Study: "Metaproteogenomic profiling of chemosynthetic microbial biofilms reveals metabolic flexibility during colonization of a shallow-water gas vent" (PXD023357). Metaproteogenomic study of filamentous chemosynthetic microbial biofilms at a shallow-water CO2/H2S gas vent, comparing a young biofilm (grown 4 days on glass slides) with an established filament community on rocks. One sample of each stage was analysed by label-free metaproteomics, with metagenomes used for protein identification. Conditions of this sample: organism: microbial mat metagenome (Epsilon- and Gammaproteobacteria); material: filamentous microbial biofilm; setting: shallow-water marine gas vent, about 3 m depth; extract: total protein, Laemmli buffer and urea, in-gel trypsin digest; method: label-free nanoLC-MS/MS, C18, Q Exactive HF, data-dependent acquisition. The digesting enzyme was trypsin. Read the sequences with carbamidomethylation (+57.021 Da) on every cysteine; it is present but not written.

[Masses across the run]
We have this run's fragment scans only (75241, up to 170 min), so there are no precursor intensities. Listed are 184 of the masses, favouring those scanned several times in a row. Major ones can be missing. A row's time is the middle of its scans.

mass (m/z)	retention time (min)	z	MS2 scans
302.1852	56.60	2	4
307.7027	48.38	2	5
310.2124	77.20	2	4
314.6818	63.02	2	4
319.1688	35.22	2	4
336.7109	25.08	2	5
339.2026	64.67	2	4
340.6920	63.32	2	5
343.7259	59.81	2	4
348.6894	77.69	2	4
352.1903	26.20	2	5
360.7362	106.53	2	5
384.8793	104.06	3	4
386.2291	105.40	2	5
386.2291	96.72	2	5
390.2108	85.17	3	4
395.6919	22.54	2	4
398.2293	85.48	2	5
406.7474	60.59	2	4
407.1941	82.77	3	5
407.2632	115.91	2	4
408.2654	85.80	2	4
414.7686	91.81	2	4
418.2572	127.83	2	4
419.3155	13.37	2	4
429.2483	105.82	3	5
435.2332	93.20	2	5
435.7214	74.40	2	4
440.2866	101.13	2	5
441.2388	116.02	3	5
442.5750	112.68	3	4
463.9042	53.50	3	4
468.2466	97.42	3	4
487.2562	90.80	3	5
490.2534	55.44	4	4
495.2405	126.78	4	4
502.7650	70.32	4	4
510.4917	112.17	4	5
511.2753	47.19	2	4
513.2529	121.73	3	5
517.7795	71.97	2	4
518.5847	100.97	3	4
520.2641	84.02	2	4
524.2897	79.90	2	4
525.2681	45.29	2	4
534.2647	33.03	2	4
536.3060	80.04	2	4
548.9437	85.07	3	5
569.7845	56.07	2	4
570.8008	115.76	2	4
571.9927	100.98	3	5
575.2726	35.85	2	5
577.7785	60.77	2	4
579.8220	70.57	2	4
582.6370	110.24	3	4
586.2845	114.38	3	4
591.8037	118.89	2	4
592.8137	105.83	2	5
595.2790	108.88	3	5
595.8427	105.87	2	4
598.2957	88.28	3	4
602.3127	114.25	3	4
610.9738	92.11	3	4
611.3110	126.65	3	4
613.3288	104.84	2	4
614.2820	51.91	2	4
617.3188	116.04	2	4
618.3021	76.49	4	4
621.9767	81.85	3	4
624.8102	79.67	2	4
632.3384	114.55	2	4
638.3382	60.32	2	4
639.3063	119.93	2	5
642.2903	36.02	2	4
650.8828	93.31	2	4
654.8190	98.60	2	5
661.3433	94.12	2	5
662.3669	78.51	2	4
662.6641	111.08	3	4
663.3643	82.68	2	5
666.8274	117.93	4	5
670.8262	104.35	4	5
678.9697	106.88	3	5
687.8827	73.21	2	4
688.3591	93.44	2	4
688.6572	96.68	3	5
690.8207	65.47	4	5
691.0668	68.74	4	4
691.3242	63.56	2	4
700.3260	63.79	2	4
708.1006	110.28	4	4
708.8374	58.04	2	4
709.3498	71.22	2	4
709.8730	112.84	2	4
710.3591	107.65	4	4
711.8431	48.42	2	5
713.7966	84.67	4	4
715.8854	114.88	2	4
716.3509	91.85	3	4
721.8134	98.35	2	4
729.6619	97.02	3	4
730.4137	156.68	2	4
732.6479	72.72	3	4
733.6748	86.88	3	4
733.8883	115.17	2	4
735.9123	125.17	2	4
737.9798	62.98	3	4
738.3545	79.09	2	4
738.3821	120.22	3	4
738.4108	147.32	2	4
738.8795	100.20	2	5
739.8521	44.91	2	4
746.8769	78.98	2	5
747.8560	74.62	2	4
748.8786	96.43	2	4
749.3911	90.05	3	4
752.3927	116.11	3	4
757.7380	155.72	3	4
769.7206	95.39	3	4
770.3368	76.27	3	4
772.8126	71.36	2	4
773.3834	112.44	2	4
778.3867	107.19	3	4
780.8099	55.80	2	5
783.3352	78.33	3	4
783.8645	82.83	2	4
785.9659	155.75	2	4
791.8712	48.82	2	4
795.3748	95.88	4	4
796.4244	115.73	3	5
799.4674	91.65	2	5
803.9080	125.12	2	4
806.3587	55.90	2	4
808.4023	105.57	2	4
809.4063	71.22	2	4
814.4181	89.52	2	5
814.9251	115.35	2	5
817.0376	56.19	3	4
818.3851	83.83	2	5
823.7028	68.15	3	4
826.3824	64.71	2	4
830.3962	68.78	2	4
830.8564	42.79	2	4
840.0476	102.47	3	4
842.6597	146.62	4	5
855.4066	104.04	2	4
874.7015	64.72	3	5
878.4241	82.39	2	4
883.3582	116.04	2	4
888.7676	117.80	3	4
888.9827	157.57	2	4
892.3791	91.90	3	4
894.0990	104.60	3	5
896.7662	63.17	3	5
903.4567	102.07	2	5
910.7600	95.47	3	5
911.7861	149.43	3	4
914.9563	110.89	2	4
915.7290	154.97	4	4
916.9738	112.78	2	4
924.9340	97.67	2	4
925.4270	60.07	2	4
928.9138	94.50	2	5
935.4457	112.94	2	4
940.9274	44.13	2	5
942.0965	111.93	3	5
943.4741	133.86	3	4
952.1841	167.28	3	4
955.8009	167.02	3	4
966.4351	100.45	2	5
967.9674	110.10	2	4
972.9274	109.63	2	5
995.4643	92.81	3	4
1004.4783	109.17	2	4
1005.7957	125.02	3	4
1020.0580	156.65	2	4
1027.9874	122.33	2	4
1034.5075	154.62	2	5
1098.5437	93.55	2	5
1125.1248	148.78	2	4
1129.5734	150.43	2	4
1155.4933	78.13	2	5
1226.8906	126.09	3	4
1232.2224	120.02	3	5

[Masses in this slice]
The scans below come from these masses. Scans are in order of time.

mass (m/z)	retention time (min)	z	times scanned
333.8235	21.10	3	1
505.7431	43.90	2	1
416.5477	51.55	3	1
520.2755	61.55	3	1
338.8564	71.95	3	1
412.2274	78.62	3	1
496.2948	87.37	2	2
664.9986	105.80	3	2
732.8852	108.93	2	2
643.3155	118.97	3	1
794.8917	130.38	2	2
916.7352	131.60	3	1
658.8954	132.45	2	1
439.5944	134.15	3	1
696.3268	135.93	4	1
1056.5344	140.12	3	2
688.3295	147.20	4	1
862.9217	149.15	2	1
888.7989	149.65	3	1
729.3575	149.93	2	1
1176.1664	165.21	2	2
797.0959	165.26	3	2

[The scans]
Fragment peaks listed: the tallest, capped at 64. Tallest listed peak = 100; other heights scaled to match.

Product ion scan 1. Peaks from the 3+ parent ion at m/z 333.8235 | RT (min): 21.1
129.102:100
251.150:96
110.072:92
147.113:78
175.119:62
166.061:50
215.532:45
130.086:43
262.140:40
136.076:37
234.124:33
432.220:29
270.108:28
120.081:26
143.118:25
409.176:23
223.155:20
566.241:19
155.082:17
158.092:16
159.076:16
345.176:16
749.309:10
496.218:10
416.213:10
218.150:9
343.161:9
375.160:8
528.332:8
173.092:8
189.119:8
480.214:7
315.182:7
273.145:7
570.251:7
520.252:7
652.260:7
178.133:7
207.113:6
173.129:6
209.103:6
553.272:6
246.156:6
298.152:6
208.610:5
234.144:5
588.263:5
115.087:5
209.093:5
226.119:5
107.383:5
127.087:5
Proposed sequence: IHPGDAM(ox)DK
Confidence: confident
Assigned peaks: 129.10: y1-H2O | 251.15: b2 | 110.07: imm. H | 147.11: y1 | 130.09: y1-NH3 | 262.14: y2 | 270.11: internal PGD | 409.18: y3 | 223.16: a2 | 345.18: y3-CH4SO | 749.31: y7 | 416.21: y4-CH4SO | 343.16: y7-CH4SO 2+ | 375.16: y7 2+ | 480.21: y4 | 520.25: b5 | 652.26: y6 | 588.26: y6-CH4SO

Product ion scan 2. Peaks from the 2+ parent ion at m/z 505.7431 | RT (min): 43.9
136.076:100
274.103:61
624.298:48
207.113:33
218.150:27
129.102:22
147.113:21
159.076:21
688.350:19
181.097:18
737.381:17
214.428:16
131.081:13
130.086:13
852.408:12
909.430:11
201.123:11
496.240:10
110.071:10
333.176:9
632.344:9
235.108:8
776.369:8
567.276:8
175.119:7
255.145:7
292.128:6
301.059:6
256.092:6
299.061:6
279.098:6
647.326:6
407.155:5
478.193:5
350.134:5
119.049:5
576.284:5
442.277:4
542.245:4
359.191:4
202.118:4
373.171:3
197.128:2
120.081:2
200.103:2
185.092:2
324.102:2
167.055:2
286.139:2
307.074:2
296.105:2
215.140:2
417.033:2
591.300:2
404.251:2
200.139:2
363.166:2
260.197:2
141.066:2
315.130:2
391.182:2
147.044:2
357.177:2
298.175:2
Proposed sequence: TGDLGAYDAK
Confidence: confident
Assigned peaks: 136.08: imm. Y | 274.10: b3 | 624.30: y6 | 207.11: internal AY-CO | 218.15: y2 | 129.10: y1-H2O | 147.11: y1 | 159.08: b2 | 737.38: y7 | 131.08: a2 | 130.09: y1-NH3 | 852.41: y8 | 909.43: y9 | 201.12: y2-NH3 | 496.24: y4 | 333.18: y3 | 235.11: internal AY | 567.28: y5 | 292.13: internal GAY | 256.09: b3-H2O | 279.10: internal YD | 407.16: internal GAYD | 350.13: internal AYD | 286.14: internal GDL | 200.14: y2-H2O | 141.07: b2-H2O | 357.18: internal DLGA

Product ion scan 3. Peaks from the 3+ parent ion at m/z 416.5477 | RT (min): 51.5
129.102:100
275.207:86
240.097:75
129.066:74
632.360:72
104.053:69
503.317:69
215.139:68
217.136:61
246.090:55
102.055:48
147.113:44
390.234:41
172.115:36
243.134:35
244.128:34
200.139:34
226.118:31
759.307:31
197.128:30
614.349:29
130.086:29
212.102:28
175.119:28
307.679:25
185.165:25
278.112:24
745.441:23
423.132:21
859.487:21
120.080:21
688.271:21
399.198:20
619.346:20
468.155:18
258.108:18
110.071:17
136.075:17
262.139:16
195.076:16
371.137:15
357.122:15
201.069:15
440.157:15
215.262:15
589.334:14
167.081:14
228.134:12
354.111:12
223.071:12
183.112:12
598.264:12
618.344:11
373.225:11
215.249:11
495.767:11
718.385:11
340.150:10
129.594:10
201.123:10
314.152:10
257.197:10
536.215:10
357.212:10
Proposed sequence: EQMNIEIDKK
Confidence: confident
Assigned peaks: 129.10: y1-H2O | 275.21: y2 | 240.10: b2-H2O | 632.36: y5 | 104.05: imm. M | 503.32: y4 | 102.06: a1 | 147.11: y1 | 390.23: y3 | 614.35: y5-H2O | 130.09: y1-NH3 | 307.68: y5-H2O 2+ | 745.44: y6 | 859.49: y7 | 258.11: b2 | 371.14: b3-H2O | 598.26: b5-H2O | 373.23: y6 2+ | 495.77: y8 2+ | 129.59: y2-NH3 2+ | 257.20: y2-H2O | 357.21: internal IDK

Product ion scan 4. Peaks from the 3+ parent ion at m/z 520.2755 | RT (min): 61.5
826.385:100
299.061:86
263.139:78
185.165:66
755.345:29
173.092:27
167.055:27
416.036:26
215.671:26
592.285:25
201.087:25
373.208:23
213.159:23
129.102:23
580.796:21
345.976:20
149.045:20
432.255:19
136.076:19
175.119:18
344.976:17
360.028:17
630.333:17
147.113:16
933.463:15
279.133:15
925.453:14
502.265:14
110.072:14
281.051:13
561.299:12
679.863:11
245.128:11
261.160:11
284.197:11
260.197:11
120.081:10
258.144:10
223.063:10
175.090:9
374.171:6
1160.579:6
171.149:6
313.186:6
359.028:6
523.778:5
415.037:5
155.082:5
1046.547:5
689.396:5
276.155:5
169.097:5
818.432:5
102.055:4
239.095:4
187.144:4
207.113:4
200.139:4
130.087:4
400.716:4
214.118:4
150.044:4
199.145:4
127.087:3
Proposed sequence: AEVVNLDEKESGIR
Confidence: confident
Assigned peaks: 173.09: a2 | 201.09: b2 | 580.80: y10 2+ | 432.26: y4 | 175.12: y1 | 630.33: y11 2+ | 933.46: y8 | 561.30: y5 | 679.86: y12 2+ | 1160.58: y10 | 523.78: y9 2+ | 1046.55: y9 | 689.40: y6 | 818.43: y7 | 102.06: imm. E | 400.72: y7-H2O 2+

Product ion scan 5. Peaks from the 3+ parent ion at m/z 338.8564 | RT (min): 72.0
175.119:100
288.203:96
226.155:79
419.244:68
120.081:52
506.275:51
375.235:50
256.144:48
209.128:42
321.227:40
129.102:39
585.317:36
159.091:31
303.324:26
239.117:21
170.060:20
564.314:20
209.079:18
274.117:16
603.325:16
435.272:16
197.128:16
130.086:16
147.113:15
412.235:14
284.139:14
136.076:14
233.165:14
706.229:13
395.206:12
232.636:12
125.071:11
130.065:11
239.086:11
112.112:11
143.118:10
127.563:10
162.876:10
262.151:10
Proposed sequence: unknown

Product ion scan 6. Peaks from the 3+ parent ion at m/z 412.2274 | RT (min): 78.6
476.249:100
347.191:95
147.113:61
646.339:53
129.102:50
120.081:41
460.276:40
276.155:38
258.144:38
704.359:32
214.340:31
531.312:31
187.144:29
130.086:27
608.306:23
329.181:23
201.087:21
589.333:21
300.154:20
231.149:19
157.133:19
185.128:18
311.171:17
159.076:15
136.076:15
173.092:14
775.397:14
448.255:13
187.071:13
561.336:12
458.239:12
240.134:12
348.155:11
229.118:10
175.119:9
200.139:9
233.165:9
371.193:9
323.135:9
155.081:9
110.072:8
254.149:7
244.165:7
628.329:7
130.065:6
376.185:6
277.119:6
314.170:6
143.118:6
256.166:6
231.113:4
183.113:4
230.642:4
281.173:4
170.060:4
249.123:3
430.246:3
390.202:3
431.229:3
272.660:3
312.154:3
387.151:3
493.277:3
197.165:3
Proposed sequence: no confident match

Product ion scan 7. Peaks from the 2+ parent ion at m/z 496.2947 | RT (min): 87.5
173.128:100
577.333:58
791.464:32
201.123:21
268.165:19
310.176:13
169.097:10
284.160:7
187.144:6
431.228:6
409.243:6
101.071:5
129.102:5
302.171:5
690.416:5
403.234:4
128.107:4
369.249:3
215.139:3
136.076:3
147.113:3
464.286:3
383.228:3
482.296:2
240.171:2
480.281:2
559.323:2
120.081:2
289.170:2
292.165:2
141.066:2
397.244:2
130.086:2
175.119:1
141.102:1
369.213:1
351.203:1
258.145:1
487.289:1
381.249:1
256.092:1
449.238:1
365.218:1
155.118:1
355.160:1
Proposed sequence: SITIPAVYK
Confidence: confident
Assigned peaks: 173.13: a2 | 577.33: y5 | 791.46: y7 | 201.12: b2 | 268.17: internal PAV | 310.18: y2 | 169.10: internal PA | 284.16: b3-H2O | 187.14: internal IT-CO | 431.23: internal PAVY | 409.24: y3 | 129.10: y1-H2O | 302.17: b3 | 690.42: y6 | 215.14: internal IT | 136.08: imm. Y | 147.11: y1 | 383.23: internal TIPA | 480.28: y4 | 289.17: y5 2+ | 292.17: y2-H2O | 397.24: b4-H2O | 130.09: y1-NH3 | 141.10: internal PA-CO | 487.29: p-H2O 2+ | 381.25: internal IPAV

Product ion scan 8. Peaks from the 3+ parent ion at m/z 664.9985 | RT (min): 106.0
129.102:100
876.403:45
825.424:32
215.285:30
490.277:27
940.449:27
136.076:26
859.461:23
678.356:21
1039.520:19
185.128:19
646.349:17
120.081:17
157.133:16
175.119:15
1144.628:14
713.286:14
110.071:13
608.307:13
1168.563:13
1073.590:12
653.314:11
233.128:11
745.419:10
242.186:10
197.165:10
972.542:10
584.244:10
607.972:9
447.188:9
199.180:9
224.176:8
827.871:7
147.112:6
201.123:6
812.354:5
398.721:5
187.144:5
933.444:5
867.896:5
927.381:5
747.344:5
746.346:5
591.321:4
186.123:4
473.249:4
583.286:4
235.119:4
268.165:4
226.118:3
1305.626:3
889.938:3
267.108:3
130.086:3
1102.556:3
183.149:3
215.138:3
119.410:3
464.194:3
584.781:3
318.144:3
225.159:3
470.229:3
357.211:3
Proposed sequence: KLPYGEHEVDFSTPFAR
Confidence: confident
Assigned peaks: 876.40: y15 2+ | 825.42: b7 | 490.28: y4 | 940.45: y8 | 136.08: imm. Y | 678.36: y6 | 1039.52: y9 | 120.08: imm. F | 175.12: y1 | 713.29: internal PYGEHE | 110.07: imm. H | 1168.56: b10 | 653.31: y11 2+ | 242.19: b2 | 584.24: internal PYGEH | 447.19: internal PYGE | 224.18: b2-H2O | 827.87: y14 2+ | 867.90: y15-NH3 2+ | 746.35: y13 2+ | 591.32: y5 | 473.25: y4-NH3 | 1305.63: y11 | 267.11: internal EH | 584.78: b10 2+ | 318.14: internal PYG | 225.16: b2-NH3

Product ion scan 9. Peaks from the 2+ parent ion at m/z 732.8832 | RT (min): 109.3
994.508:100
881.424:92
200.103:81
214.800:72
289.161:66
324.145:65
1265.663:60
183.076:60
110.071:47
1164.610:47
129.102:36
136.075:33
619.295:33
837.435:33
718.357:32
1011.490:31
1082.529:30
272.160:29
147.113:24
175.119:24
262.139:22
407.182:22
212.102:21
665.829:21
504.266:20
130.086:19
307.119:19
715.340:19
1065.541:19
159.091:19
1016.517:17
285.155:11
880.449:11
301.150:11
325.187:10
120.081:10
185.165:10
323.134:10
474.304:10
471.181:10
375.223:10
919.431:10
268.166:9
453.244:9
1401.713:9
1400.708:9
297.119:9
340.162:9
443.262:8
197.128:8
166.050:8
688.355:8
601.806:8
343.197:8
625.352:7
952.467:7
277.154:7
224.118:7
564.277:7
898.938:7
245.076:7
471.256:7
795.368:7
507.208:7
Proposed sequence: AQTGIVYIDEIDK
Confidence: confident
Assigned peaks: 994.51: y8 | 200.10: b2 | 1265.66: y11 | 183.08: b2-NH3 | 1164.61: y10 | 129.10: y1-H2O | 136.08: imm. Y | 619.30: y5 | 272.16: internal TGI | 147.11: y1 | 262.14: y2 | 504.27: y4 | 130.09: y1-NH3 | 301.15: b3 | 375.22: y3 | 453.24: b5-H2O | 340.16: b4-H2O | 443.26: a5 | 688.36: y12-H2O 2+ | 471.26: b5

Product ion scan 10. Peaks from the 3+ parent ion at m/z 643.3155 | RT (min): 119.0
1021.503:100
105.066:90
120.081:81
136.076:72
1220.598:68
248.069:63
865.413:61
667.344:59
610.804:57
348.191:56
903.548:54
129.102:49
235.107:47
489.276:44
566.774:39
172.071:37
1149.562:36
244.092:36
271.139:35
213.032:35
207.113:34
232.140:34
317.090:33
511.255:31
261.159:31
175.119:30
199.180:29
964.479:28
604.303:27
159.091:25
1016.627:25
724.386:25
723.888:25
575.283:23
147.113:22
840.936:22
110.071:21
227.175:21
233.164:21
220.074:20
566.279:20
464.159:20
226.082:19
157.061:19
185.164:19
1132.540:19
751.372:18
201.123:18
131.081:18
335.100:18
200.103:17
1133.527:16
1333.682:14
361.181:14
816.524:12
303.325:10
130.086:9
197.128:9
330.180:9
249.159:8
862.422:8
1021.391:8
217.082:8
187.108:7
Proposed sequence: SCSFLLAQGVNFDKEGR
Confidence: confident
Assigned peaks: 1021.50: y9 | 120.08: imm. F | 1220.60: y11 | 248.07: b2 | 865.41: y7 | 667.34: y12 2+ | 610.80: y11 2+ | 348.19: internal SFL | 235.11: internal SF | 489.28: y4 | 566.77: y10-NH3 2+ | 1149.56: y10 | 271.14: internal GVN | 207.11: internal SF-CO | 232.14: y2 | 317.09: b3-H2O | 511.26: y9 2+ | 261.16: internal FL | 175.12: y1 | 199.18: internal LL-CO | 964.48: y8 | 604.30: y5 | 724.39: y13 2+ isotope | 723.89: y13 2+ | 575.28: y10 2+ | 840.94: y15 2+ | 227.18: internal LL | 233.16: internal FL-CO | 220.07: a2 | 566.28: y10-H2O 2+ | 464.16: b4-H2O | 1132.54: y10-NH3 | 751.37: y6 | 335.10: b3 | 200.10: internal AQ | 1333.68: y12 | 361.18: y3 | 330.18: internal SFL-H2O

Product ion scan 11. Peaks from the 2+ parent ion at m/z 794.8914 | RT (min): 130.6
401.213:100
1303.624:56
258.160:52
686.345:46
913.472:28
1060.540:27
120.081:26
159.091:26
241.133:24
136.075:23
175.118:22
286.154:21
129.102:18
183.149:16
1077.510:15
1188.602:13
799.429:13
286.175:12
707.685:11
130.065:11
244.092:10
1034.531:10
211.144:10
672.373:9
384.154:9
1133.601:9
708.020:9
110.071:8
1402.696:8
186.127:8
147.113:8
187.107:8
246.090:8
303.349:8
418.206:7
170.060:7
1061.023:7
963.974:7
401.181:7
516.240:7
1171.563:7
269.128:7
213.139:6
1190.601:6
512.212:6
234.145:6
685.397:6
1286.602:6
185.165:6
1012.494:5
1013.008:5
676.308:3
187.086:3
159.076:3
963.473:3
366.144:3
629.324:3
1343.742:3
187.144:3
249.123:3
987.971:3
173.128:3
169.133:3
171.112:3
Proposed sequence: WVDQFNIGLDPER
Confidence: confident
Assigned peaks: 401.21: y3 | 1303.62: y11 | 258.16: a2 | 686.35: y6 | 913.47: y8 | 1060.54: y9 | 120.08: imm. F | 159.09: imm. W | 175.12: y1 | 286.15: b2 | 1188.60: y10 | 799.43: y7 | 244.09: internal DQ | 1402.70: y12 | 401.18: b3 | 516.24: y4 | 512.21: b4-NH3 | 1286.60: y11-NH3 | 676.31: b5 | 629.32: y5 | 171.11: internal IG

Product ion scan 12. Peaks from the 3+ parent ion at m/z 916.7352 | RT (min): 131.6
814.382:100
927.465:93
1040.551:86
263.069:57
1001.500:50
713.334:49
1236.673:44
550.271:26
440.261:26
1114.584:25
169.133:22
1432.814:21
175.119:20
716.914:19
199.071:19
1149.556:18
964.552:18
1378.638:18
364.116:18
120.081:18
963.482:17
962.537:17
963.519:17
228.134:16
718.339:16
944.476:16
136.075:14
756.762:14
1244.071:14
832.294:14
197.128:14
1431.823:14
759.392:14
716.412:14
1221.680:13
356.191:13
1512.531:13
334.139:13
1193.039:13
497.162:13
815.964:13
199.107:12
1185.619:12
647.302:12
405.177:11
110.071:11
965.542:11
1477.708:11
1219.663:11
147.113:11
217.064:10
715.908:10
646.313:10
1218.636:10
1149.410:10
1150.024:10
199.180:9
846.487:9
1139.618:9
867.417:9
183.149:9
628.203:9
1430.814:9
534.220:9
Proposed sequence: M(ox)DTSTEGFMHEDDPVLLTYNNFR
Confidence: probable
Assigned peaks: 814.38: y6 | 927.47: y7 | 1040.55: y8 | 263.07: b2 | 713.33: y5 | 1236.67: y10 | 550.27: y4 | 169.13: internal PV-CO | 175.12: y1 | 199.07: b2-CH4SO | 364.12: b3 | 120.08: imm. F | 136.08: imm. Y | 756.76: b13 2+ | 197.13: internal PV | 1512.53: b13 | 334.14: internal EGF | 1193.04: y20 2+ | 497.16: internal HEDD | 110.07: imm. H | 1139.62: y9

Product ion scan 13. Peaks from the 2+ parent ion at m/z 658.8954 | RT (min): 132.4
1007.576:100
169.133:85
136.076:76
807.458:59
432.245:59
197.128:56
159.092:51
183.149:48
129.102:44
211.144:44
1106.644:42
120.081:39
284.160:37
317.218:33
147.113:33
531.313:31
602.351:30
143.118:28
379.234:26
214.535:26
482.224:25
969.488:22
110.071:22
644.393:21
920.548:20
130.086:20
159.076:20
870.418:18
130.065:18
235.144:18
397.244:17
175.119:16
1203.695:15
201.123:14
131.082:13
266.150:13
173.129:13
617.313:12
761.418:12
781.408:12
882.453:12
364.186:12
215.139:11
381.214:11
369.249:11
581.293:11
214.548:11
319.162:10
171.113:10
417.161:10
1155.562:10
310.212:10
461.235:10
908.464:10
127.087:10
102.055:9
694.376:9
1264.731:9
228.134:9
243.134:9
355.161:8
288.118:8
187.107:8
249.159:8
Proposed sequence: IPVSIYLVN(deam)GIK
Confidence: confident
Assigned peaks: 1007.58: y9 | 169.13: internal PV-CO | 136.08: imm. Y | 807.46: y7 | 432.25: y4 | 197.13: internal PV | 183.15: a2 | 129.10: y1-H2O | 211.14: b2 | 1106.64: y10 | 284.16: internal PVS | 317.22: y3 | 147.11: y1 | 531.31: y5 | 602.35: y11 2+ | 143.12: internal GI-CO | 379.23: b4-H2O | 644.39: y6 | 920.55: y8 | 130.09: y1-NH3 | 397.24: b4 | 1203.70: y11 | 201.12: internal SI | 266.15: internal PVS-H2O | 173.13: internal SI-CO | 364.19: internal SIY | 369.25: a4 | 171.11: internal GI | 310.21: b3 | 187.11: internal VS

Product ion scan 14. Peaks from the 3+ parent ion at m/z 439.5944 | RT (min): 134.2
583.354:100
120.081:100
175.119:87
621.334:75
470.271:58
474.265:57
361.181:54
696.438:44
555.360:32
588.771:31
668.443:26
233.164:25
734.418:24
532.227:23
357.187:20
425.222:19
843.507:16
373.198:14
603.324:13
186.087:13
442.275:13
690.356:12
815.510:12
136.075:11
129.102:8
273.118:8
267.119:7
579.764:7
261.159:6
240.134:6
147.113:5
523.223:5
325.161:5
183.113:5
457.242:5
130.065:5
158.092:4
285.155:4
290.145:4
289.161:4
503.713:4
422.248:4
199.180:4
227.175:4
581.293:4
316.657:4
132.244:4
Proposed sequence: RAELLLFLADR
Confidence: confident
Assigned peaks: 583.35: b5 | 120.08: imm. F | 175.12: y1 | 621.33: y5 | 470.27: b4 | 474.27: y4 | 361.18: y3 | 696.44: b6 | 555.36: a5 | 668.44: a6 | 233.16: internal LF-CO | 734.42: y6 | 357.19: b3 | 843.51: b7 | 603.32: y5-H2O | 442.28: a4 | 815.51: a7 | 273.12: y2-NH3 | 261.16: internal LF | 457.24: y4-NH3 | 158.09: y1-NH3 | 290.15: y2 | 199.18: internal LL-CO | 227.18: internal LL

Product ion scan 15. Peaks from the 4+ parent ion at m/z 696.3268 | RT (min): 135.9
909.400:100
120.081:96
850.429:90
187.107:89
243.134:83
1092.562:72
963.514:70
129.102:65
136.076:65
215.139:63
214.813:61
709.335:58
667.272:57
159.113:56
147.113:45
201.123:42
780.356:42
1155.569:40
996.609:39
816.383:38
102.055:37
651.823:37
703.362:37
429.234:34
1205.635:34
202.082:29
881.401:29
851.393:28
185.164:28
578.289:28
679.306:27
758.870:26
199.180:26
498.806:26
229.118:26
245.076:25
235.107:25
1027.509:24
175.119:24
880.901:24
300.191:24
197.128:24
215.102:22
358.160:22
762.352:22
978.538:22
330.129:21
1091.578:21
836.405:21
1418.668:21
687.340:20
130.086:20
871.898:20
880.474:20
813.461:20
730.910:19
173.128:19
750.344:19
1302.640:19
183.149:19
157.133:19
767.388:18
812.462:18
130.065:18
Proposed sequence: M(ox)KFEDIEIEDVDFGAM(ox)LEESFKK
Confidence: confident
Assigned peaks: 909.40: b7 | 120.08: imm. F | 963.51: y8-CH4SO | 129.10: y1-H2O | 709.34: y12 2+ | 667.27: b5 | 147.11: y1 | 780.36: b6 | 1155.57: y10 | 816.38: y14 2+ | 102.06: imm. E | 651.82: y11 2+ | 881.40: a7 | 578.29: y10 2+ | 758.87: y13 2+ | 1027.51: y8 | 880.90: y15 2+ | 358.16: internal EDI | 762.35: b6-H2O | 330.13: internal DVD | 130.09: y1-NH3 | 871.90: y15-H2O 2+ | 880.47: y7 | 1302.64: y11 | 767.39: y6

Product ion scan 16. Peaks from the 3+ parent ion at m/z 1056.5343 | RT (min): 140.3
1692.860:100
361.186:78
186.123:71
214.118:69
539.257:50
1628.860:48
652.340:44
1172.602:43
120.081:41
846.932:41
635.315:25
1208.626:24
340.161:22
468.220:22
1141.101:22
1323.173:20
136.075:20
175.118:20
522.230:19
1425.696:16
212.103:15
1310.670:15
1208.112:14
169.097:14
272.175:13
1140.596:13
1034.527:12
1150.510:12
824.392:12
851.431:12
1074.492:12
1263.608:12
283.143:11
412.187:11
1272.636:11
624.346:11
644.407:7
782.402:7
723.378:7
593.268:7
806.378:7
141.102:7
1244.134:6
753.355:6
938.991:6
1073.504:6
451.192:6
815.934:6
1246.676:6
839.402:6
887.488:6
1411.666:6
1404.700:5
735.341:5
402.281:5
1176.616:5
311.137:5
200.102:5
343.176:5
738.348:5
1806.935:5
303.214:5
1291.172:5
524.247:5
Proposed sequence: no reliable match

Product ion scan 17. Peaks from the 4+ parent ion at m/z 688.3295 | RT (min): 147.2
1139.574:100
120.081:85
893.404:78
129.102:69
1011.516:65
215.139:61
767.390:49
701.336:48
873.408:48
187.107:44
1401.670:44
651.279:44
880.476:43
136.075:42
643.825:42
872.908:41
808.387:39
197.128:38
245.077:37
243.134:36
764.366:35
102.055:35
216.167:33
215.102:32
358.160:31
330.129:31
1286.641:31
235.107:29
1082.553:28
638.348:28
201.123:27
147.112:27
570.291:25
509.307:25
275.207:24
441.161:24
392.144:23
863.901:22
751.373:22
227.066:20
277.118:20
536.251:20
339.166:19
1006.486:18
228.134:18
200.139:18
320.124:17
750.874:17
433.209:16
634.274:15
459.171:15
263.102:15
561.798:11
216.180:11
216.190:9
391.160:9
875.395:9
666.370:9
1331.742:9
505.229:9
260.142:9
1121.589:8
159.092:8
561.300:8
Compared with scan 15, the neutral mass is about 31.99 Da lighter. The peaks in common include scan 15's y1, y6 and y7.
Proposed sequence: MKFEDIEIEDVDFGAMLEESFKK
Confidence: confident
Assigned peaks: 1139.57: y10 | 120.08: imm. F | 893.40: b7 | 129.10: y1-H2O | 1011.52: y8 | 215.14: internal IE-CO | 767.39: y6 | 701.34: y12 2+ | 873.41: y15 2+ isotope | 187.11: internal DV-CO | 1401.67: y12 | 651.28: b5 | 880.48: y7 | 643.83: y11 2+ | 872.91: y15 2+ | 808.39: y14 2+ | 245.08: internal ED | 243.13: internal IE | 764.37: b6 | 102.06: imm. E | 215.10: internal DV | 358.16: internal EDI | 330.13: internal DVD | 1286.64: y11 | 235.11: internal SF | 1082.55: y9 | 638.35: y5 | 147.11: y1 | 570.29: y10 2+ | 509.31: y4 | 275.21: y2 | 392.14: internal FED | 863.90: y15-H2O 2+ | 751.37: y13 2+ isotope | 227.07: internal ED-H2O | 277.12: internal FE | 536.25: b4 | 1006.49: b8 | 320.12: internal DFG | 750.87: y13 2+ | 459.17: internal EDVD | 263.10: internal DF | 391.16: internal DFGA | 875.40: b7-H2O | 505.23: internal FEDI | 260.14: b2

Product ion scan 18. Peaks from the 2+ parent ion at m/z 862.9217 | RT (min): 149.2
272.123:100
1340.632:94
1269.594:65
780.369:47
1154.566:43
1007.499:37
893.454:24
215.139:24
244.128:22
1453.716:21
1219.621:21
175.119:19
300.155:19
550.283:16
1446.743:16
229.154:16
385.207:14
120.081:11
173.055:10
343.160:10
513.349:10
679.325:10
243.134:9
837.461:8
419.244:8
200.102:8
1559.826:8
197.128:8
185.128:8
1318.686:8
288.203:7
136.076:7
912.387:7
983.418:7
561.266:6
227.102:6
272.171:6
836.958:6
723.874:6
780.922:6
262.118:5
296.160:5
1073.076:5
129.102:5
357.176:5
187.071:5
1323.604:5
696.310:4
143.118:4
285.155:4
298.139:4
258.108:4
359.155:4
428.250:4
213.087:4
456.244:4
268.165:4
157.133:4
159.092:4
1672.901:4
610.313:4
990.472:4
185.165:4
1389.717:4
Proposed sequence: DGVIADFNITEMMIR
Confidence: confident
Assigned peaks: 272.12: b3 | 1340.63: y11 | 1269.59: y10 | 780.37: y6 | 1154.57: y9 | 1007.50: y8 | 893.45: y7 | 215.14: internal IT | 244.13: a3 | 1453.72: y12 | 175.12: y1 | 300.16: internal IAD | 550.28: y4 | 385.21: b4 | 120.08: imm. F | 173.06: b2 | 679.33: y5 | 419.24: y3 | 197.13: internal IT-H2O | 185.13: internal IA | 288.20: y2 | 262.12: internal FN | 187.07: internal AD | 1323.60: y11-NH3 | 428.25: a5 | 456.24: b5 | 157.13: internal IA-CO | 990.47: y8-NH3

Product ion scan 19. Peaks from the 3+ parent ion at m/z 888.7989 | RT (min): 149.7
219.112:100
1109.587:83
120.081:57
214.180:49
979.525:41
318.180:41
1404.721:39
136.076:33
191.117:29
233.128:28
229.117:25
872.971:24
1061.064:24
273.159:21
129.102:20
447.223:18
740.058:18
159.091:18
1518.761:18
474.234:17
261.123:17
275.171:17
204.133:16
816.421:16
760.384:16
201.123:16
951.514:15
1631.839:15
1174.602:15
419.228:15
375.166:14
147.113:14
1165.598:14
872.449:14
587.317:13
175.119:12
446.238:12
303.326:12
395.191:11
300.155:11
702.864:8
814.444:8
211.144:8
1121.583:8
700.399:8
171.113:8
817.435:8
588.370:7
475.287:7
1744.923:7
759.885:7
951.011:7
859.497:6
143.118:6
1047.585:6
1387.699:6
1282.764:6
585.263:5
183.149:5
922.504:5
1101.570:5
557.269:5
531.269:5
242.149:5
Proposed sequence: FGVEPYGGLLLNPWFDRDLSLAGK
Confidence: probable
Assigned peaks: 120.08: imm. F | 1404.72: y12 | 136.08: imm. Y | 872.97: y15 2+ | 129.10: y1-H2O | 159.09: imm. W | 1518.76: y13 | 275.17: y3 | 204.13: y2 | 816.42: y14 2+ | 1631.84: y14 | 375.17: internal PYGG | 147.11: y1 | 702.86: y12 2+ | 1121.58: y10 | 588.37: y6 | 475.29: y5 | 1744.92: y15 | 759.89: y13 2+ | 859.50: y8 | 1387.70: y12-NH3 | 242.15: internal LAG

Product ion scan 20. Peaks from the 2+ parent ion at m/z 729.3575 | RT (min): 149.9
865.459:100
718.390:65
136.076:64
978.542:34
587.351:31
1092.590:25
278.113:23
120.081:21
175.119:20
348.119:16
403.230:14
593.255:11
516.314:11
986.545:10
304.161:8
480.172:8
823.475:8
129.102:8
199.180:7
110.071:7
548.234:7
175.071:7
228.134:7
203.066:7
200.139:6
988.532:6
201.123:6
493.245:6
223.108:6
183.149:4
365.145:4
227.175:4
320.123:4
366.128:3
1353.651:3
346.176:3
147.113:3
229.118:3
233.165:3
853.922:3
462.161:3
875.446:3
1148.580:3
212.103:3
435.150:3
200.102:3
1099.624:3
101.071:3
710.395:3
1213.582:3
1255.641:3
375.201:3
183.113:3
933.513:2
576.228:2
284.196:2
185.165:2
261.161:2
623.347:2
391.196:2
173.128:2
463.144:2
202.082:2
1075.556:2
Proposed sequence: no confident match

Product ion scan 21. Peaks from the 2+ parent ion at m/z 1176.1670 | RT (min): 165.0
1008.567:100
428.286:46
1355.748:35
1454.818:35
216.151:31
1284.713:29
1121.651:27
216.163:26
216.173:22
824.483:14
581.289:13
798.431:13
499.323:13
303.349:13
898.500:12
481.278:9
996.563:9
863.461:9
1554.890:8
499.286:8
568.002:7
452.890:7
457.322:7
Proposed sequence: GVQTLLDAVVAYLPSPVEAPAIK
Confidence: probable
Assigned peaks: 1008.57: y10 | 428.29: y4 | 1355.75: y13 | 1454.82: y14 | 1284.71: y12 | 1121.65: y11 | 824.48: y8 | 581.29: internal PSPVEA | 798.43: b8 | 499.32: y5 | 481.28: b5-H2O | 996.56: b10 | 499.29: b5

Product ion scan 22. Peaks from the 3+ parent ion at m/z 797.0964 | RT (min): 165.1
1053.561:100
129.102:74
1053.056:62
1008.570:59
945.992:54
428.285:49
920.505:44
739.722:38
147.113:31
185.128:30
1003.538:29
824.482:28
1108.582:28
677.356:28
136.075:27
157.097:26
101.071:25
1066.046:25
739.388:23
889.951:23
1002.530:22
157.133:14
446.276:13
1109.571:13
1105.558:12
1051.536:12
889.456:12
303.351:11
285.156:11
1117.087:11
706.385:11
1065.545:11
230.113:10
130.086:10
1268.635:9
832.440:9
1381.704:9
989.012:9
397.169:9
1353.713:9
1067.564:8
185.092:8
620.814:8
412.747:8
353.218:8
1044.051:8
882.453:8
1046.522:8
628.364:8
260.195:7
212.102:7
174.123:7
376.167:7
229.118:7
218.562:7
Compared with scan 21, this peptide measures about 37.95 Da heavier. Recurring here: scan 21's y4, y8 and y10.
Proposed sequence: GVQTLLDAVVAYLPSPVEAPAIK with a potassium ion in place of a proton (+37.956 Da) (unlocalised)
Confidence: probable
Assigned peaks: 1053.56: y20 2+ isotope | 129.10: a2 | 1053.06: y20 2+ | 1008.57: y10 | 945.99: y18 2+ | 428.29: y4 | 147.11: y1 | 185.13: internal AI | 824.48: y8 | 1108.58: y21-NH3 2+ | 136.08: imm. Y | 157.10: b2 | 101.07: imm. Q | 889.95: y17 2+ isotope | 1002.53: y19 2+ | 157.13: internal AI-CO | 1105.56: b11 | 889.46: y17 2+ | 285.16: b3 | 1117.09: y21 2+ | 230.11: internal QT | 130.09: y1-NH3 | 1268.64: b12 | 1381.70: b13 | 1353.71: a13 | 185.09: internal PS | 412.75: y8 2+ | 353.22: internal APAI | 1044.05: y20-H2O 2+ | 628.36: y6 | 260.20: y2 | 212.10: internal QT-H2O | 229.12: internal VE

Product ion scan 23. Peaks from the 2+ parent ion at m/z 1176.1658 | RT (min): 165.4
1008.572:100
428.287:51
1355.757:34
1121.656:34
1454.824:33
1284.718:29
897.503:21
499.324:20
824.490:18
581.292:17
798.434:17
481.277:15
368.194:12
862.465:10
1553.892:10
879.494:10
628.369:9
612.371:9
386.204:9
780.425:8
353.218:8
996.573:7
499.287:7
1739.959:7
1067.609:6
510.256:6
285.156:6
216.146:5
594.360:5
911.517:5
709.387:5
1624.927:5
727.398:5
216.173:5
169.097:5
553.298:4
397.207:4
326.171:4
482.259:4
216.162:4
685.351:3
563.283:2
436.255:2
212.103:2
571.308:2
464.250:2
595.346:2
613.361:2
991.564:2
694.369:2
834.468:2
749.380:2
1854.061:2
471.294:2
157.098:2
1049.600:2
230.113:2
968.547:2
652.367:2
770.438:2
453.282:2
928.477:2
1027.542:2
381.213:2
Same precursor as scan 21 and at about the same time. Shared peaks include scan 21's y4, y5, y8, y10, y11, y12, y13 and y14.
Proposed sequence: GVQTLLDAVVAYLPSPVEAPAIK
Confidence: confident
Assigned peaks: 1008.57: y10 | 428.29: y4 | 1355.76: y13 | 1121.66: y11 | 1454.82: y14 | 1284.72: y12 | 897.50: b9 | 499.32: y5 | 824.49: y8 | 581.29: internal PSPVEA | 798.43: b8 | 481.28: b5-H2O | 368.19: b4-H2O | 1553.89: y15 | 879.49: b9-H2O | 628.37: y6 | 612.37: b6 | 386.20: b4 | 780.43: b8-H2O | 353.22: internal APAI | 996.57: b10 | 499.29: b5 | 1739.96: y17 | 1067.61: b11 | 510.26: internal PSPVE | 285.16: b3 | 594.36: b6-H2O | 911.52: y9 | 709.39: b7-H2O | 1624.93: y16 | 727.40: b7 | 169.10: internal AP | 397.21: internal PVEA | 326.17: internal PVE | 482.26: b5-NH3 | 212.10: internal QT-H2O | 595.35: b6-NH3 | 471.29: a5 | 157.10: b2 | 1049.60: b11-H2O | 230.11: internal QT | 770.44: a8 | 381.21: internal PSPV

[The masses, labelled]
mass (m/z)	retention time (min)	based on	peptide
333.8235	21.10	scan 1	IHPGDAM(ox)DK
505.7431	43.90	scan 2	TGDLGAYDAK
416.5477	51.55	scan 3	EQMNIEIDKK
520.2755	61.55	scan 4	AEVVNLDEKESGIR
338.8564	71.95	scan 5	unlabelled
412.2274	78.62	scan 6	unlabelled
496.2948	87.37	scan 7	SITIPAVYK
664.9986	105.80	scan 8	KLPYGEHEVDFSTPFAR
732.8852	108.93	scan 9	AQTGIVYIDEIDK
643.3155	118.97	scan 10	SCSFLLAQGVNFDKEGR
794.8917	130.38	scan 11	WVDQFNIGLDPER
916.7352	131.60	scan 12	M(ox)DTSTEGFMHEDDPVLLTYNNFR
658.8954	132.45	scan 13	IPVSIYLVN(deam)GIK
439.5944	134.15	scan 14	RAELLLFLADR
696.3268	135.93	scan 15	M(ox)KFEDIEIEDVDFGAM(ox)LEESFKK
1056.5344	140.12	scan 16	unlabelled
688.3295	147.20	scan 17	MKFEDIEIEDVDFGAMLEESFKK
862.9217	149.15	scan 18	DGVIADFNITEMMIR
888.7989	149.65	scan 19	FGVEPYGGLLLNPWFDRDLSLAGK
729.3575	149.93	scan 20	unlabelled
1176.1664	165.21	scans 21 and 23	GVQTLLDAVVAYLPSPVEAPAIK
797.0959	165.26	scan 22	GVQTLLDAVVAYLPSPVEAPAIK and a potassium ion in place of a proton (+37.956 Da), position not fixed by the fragments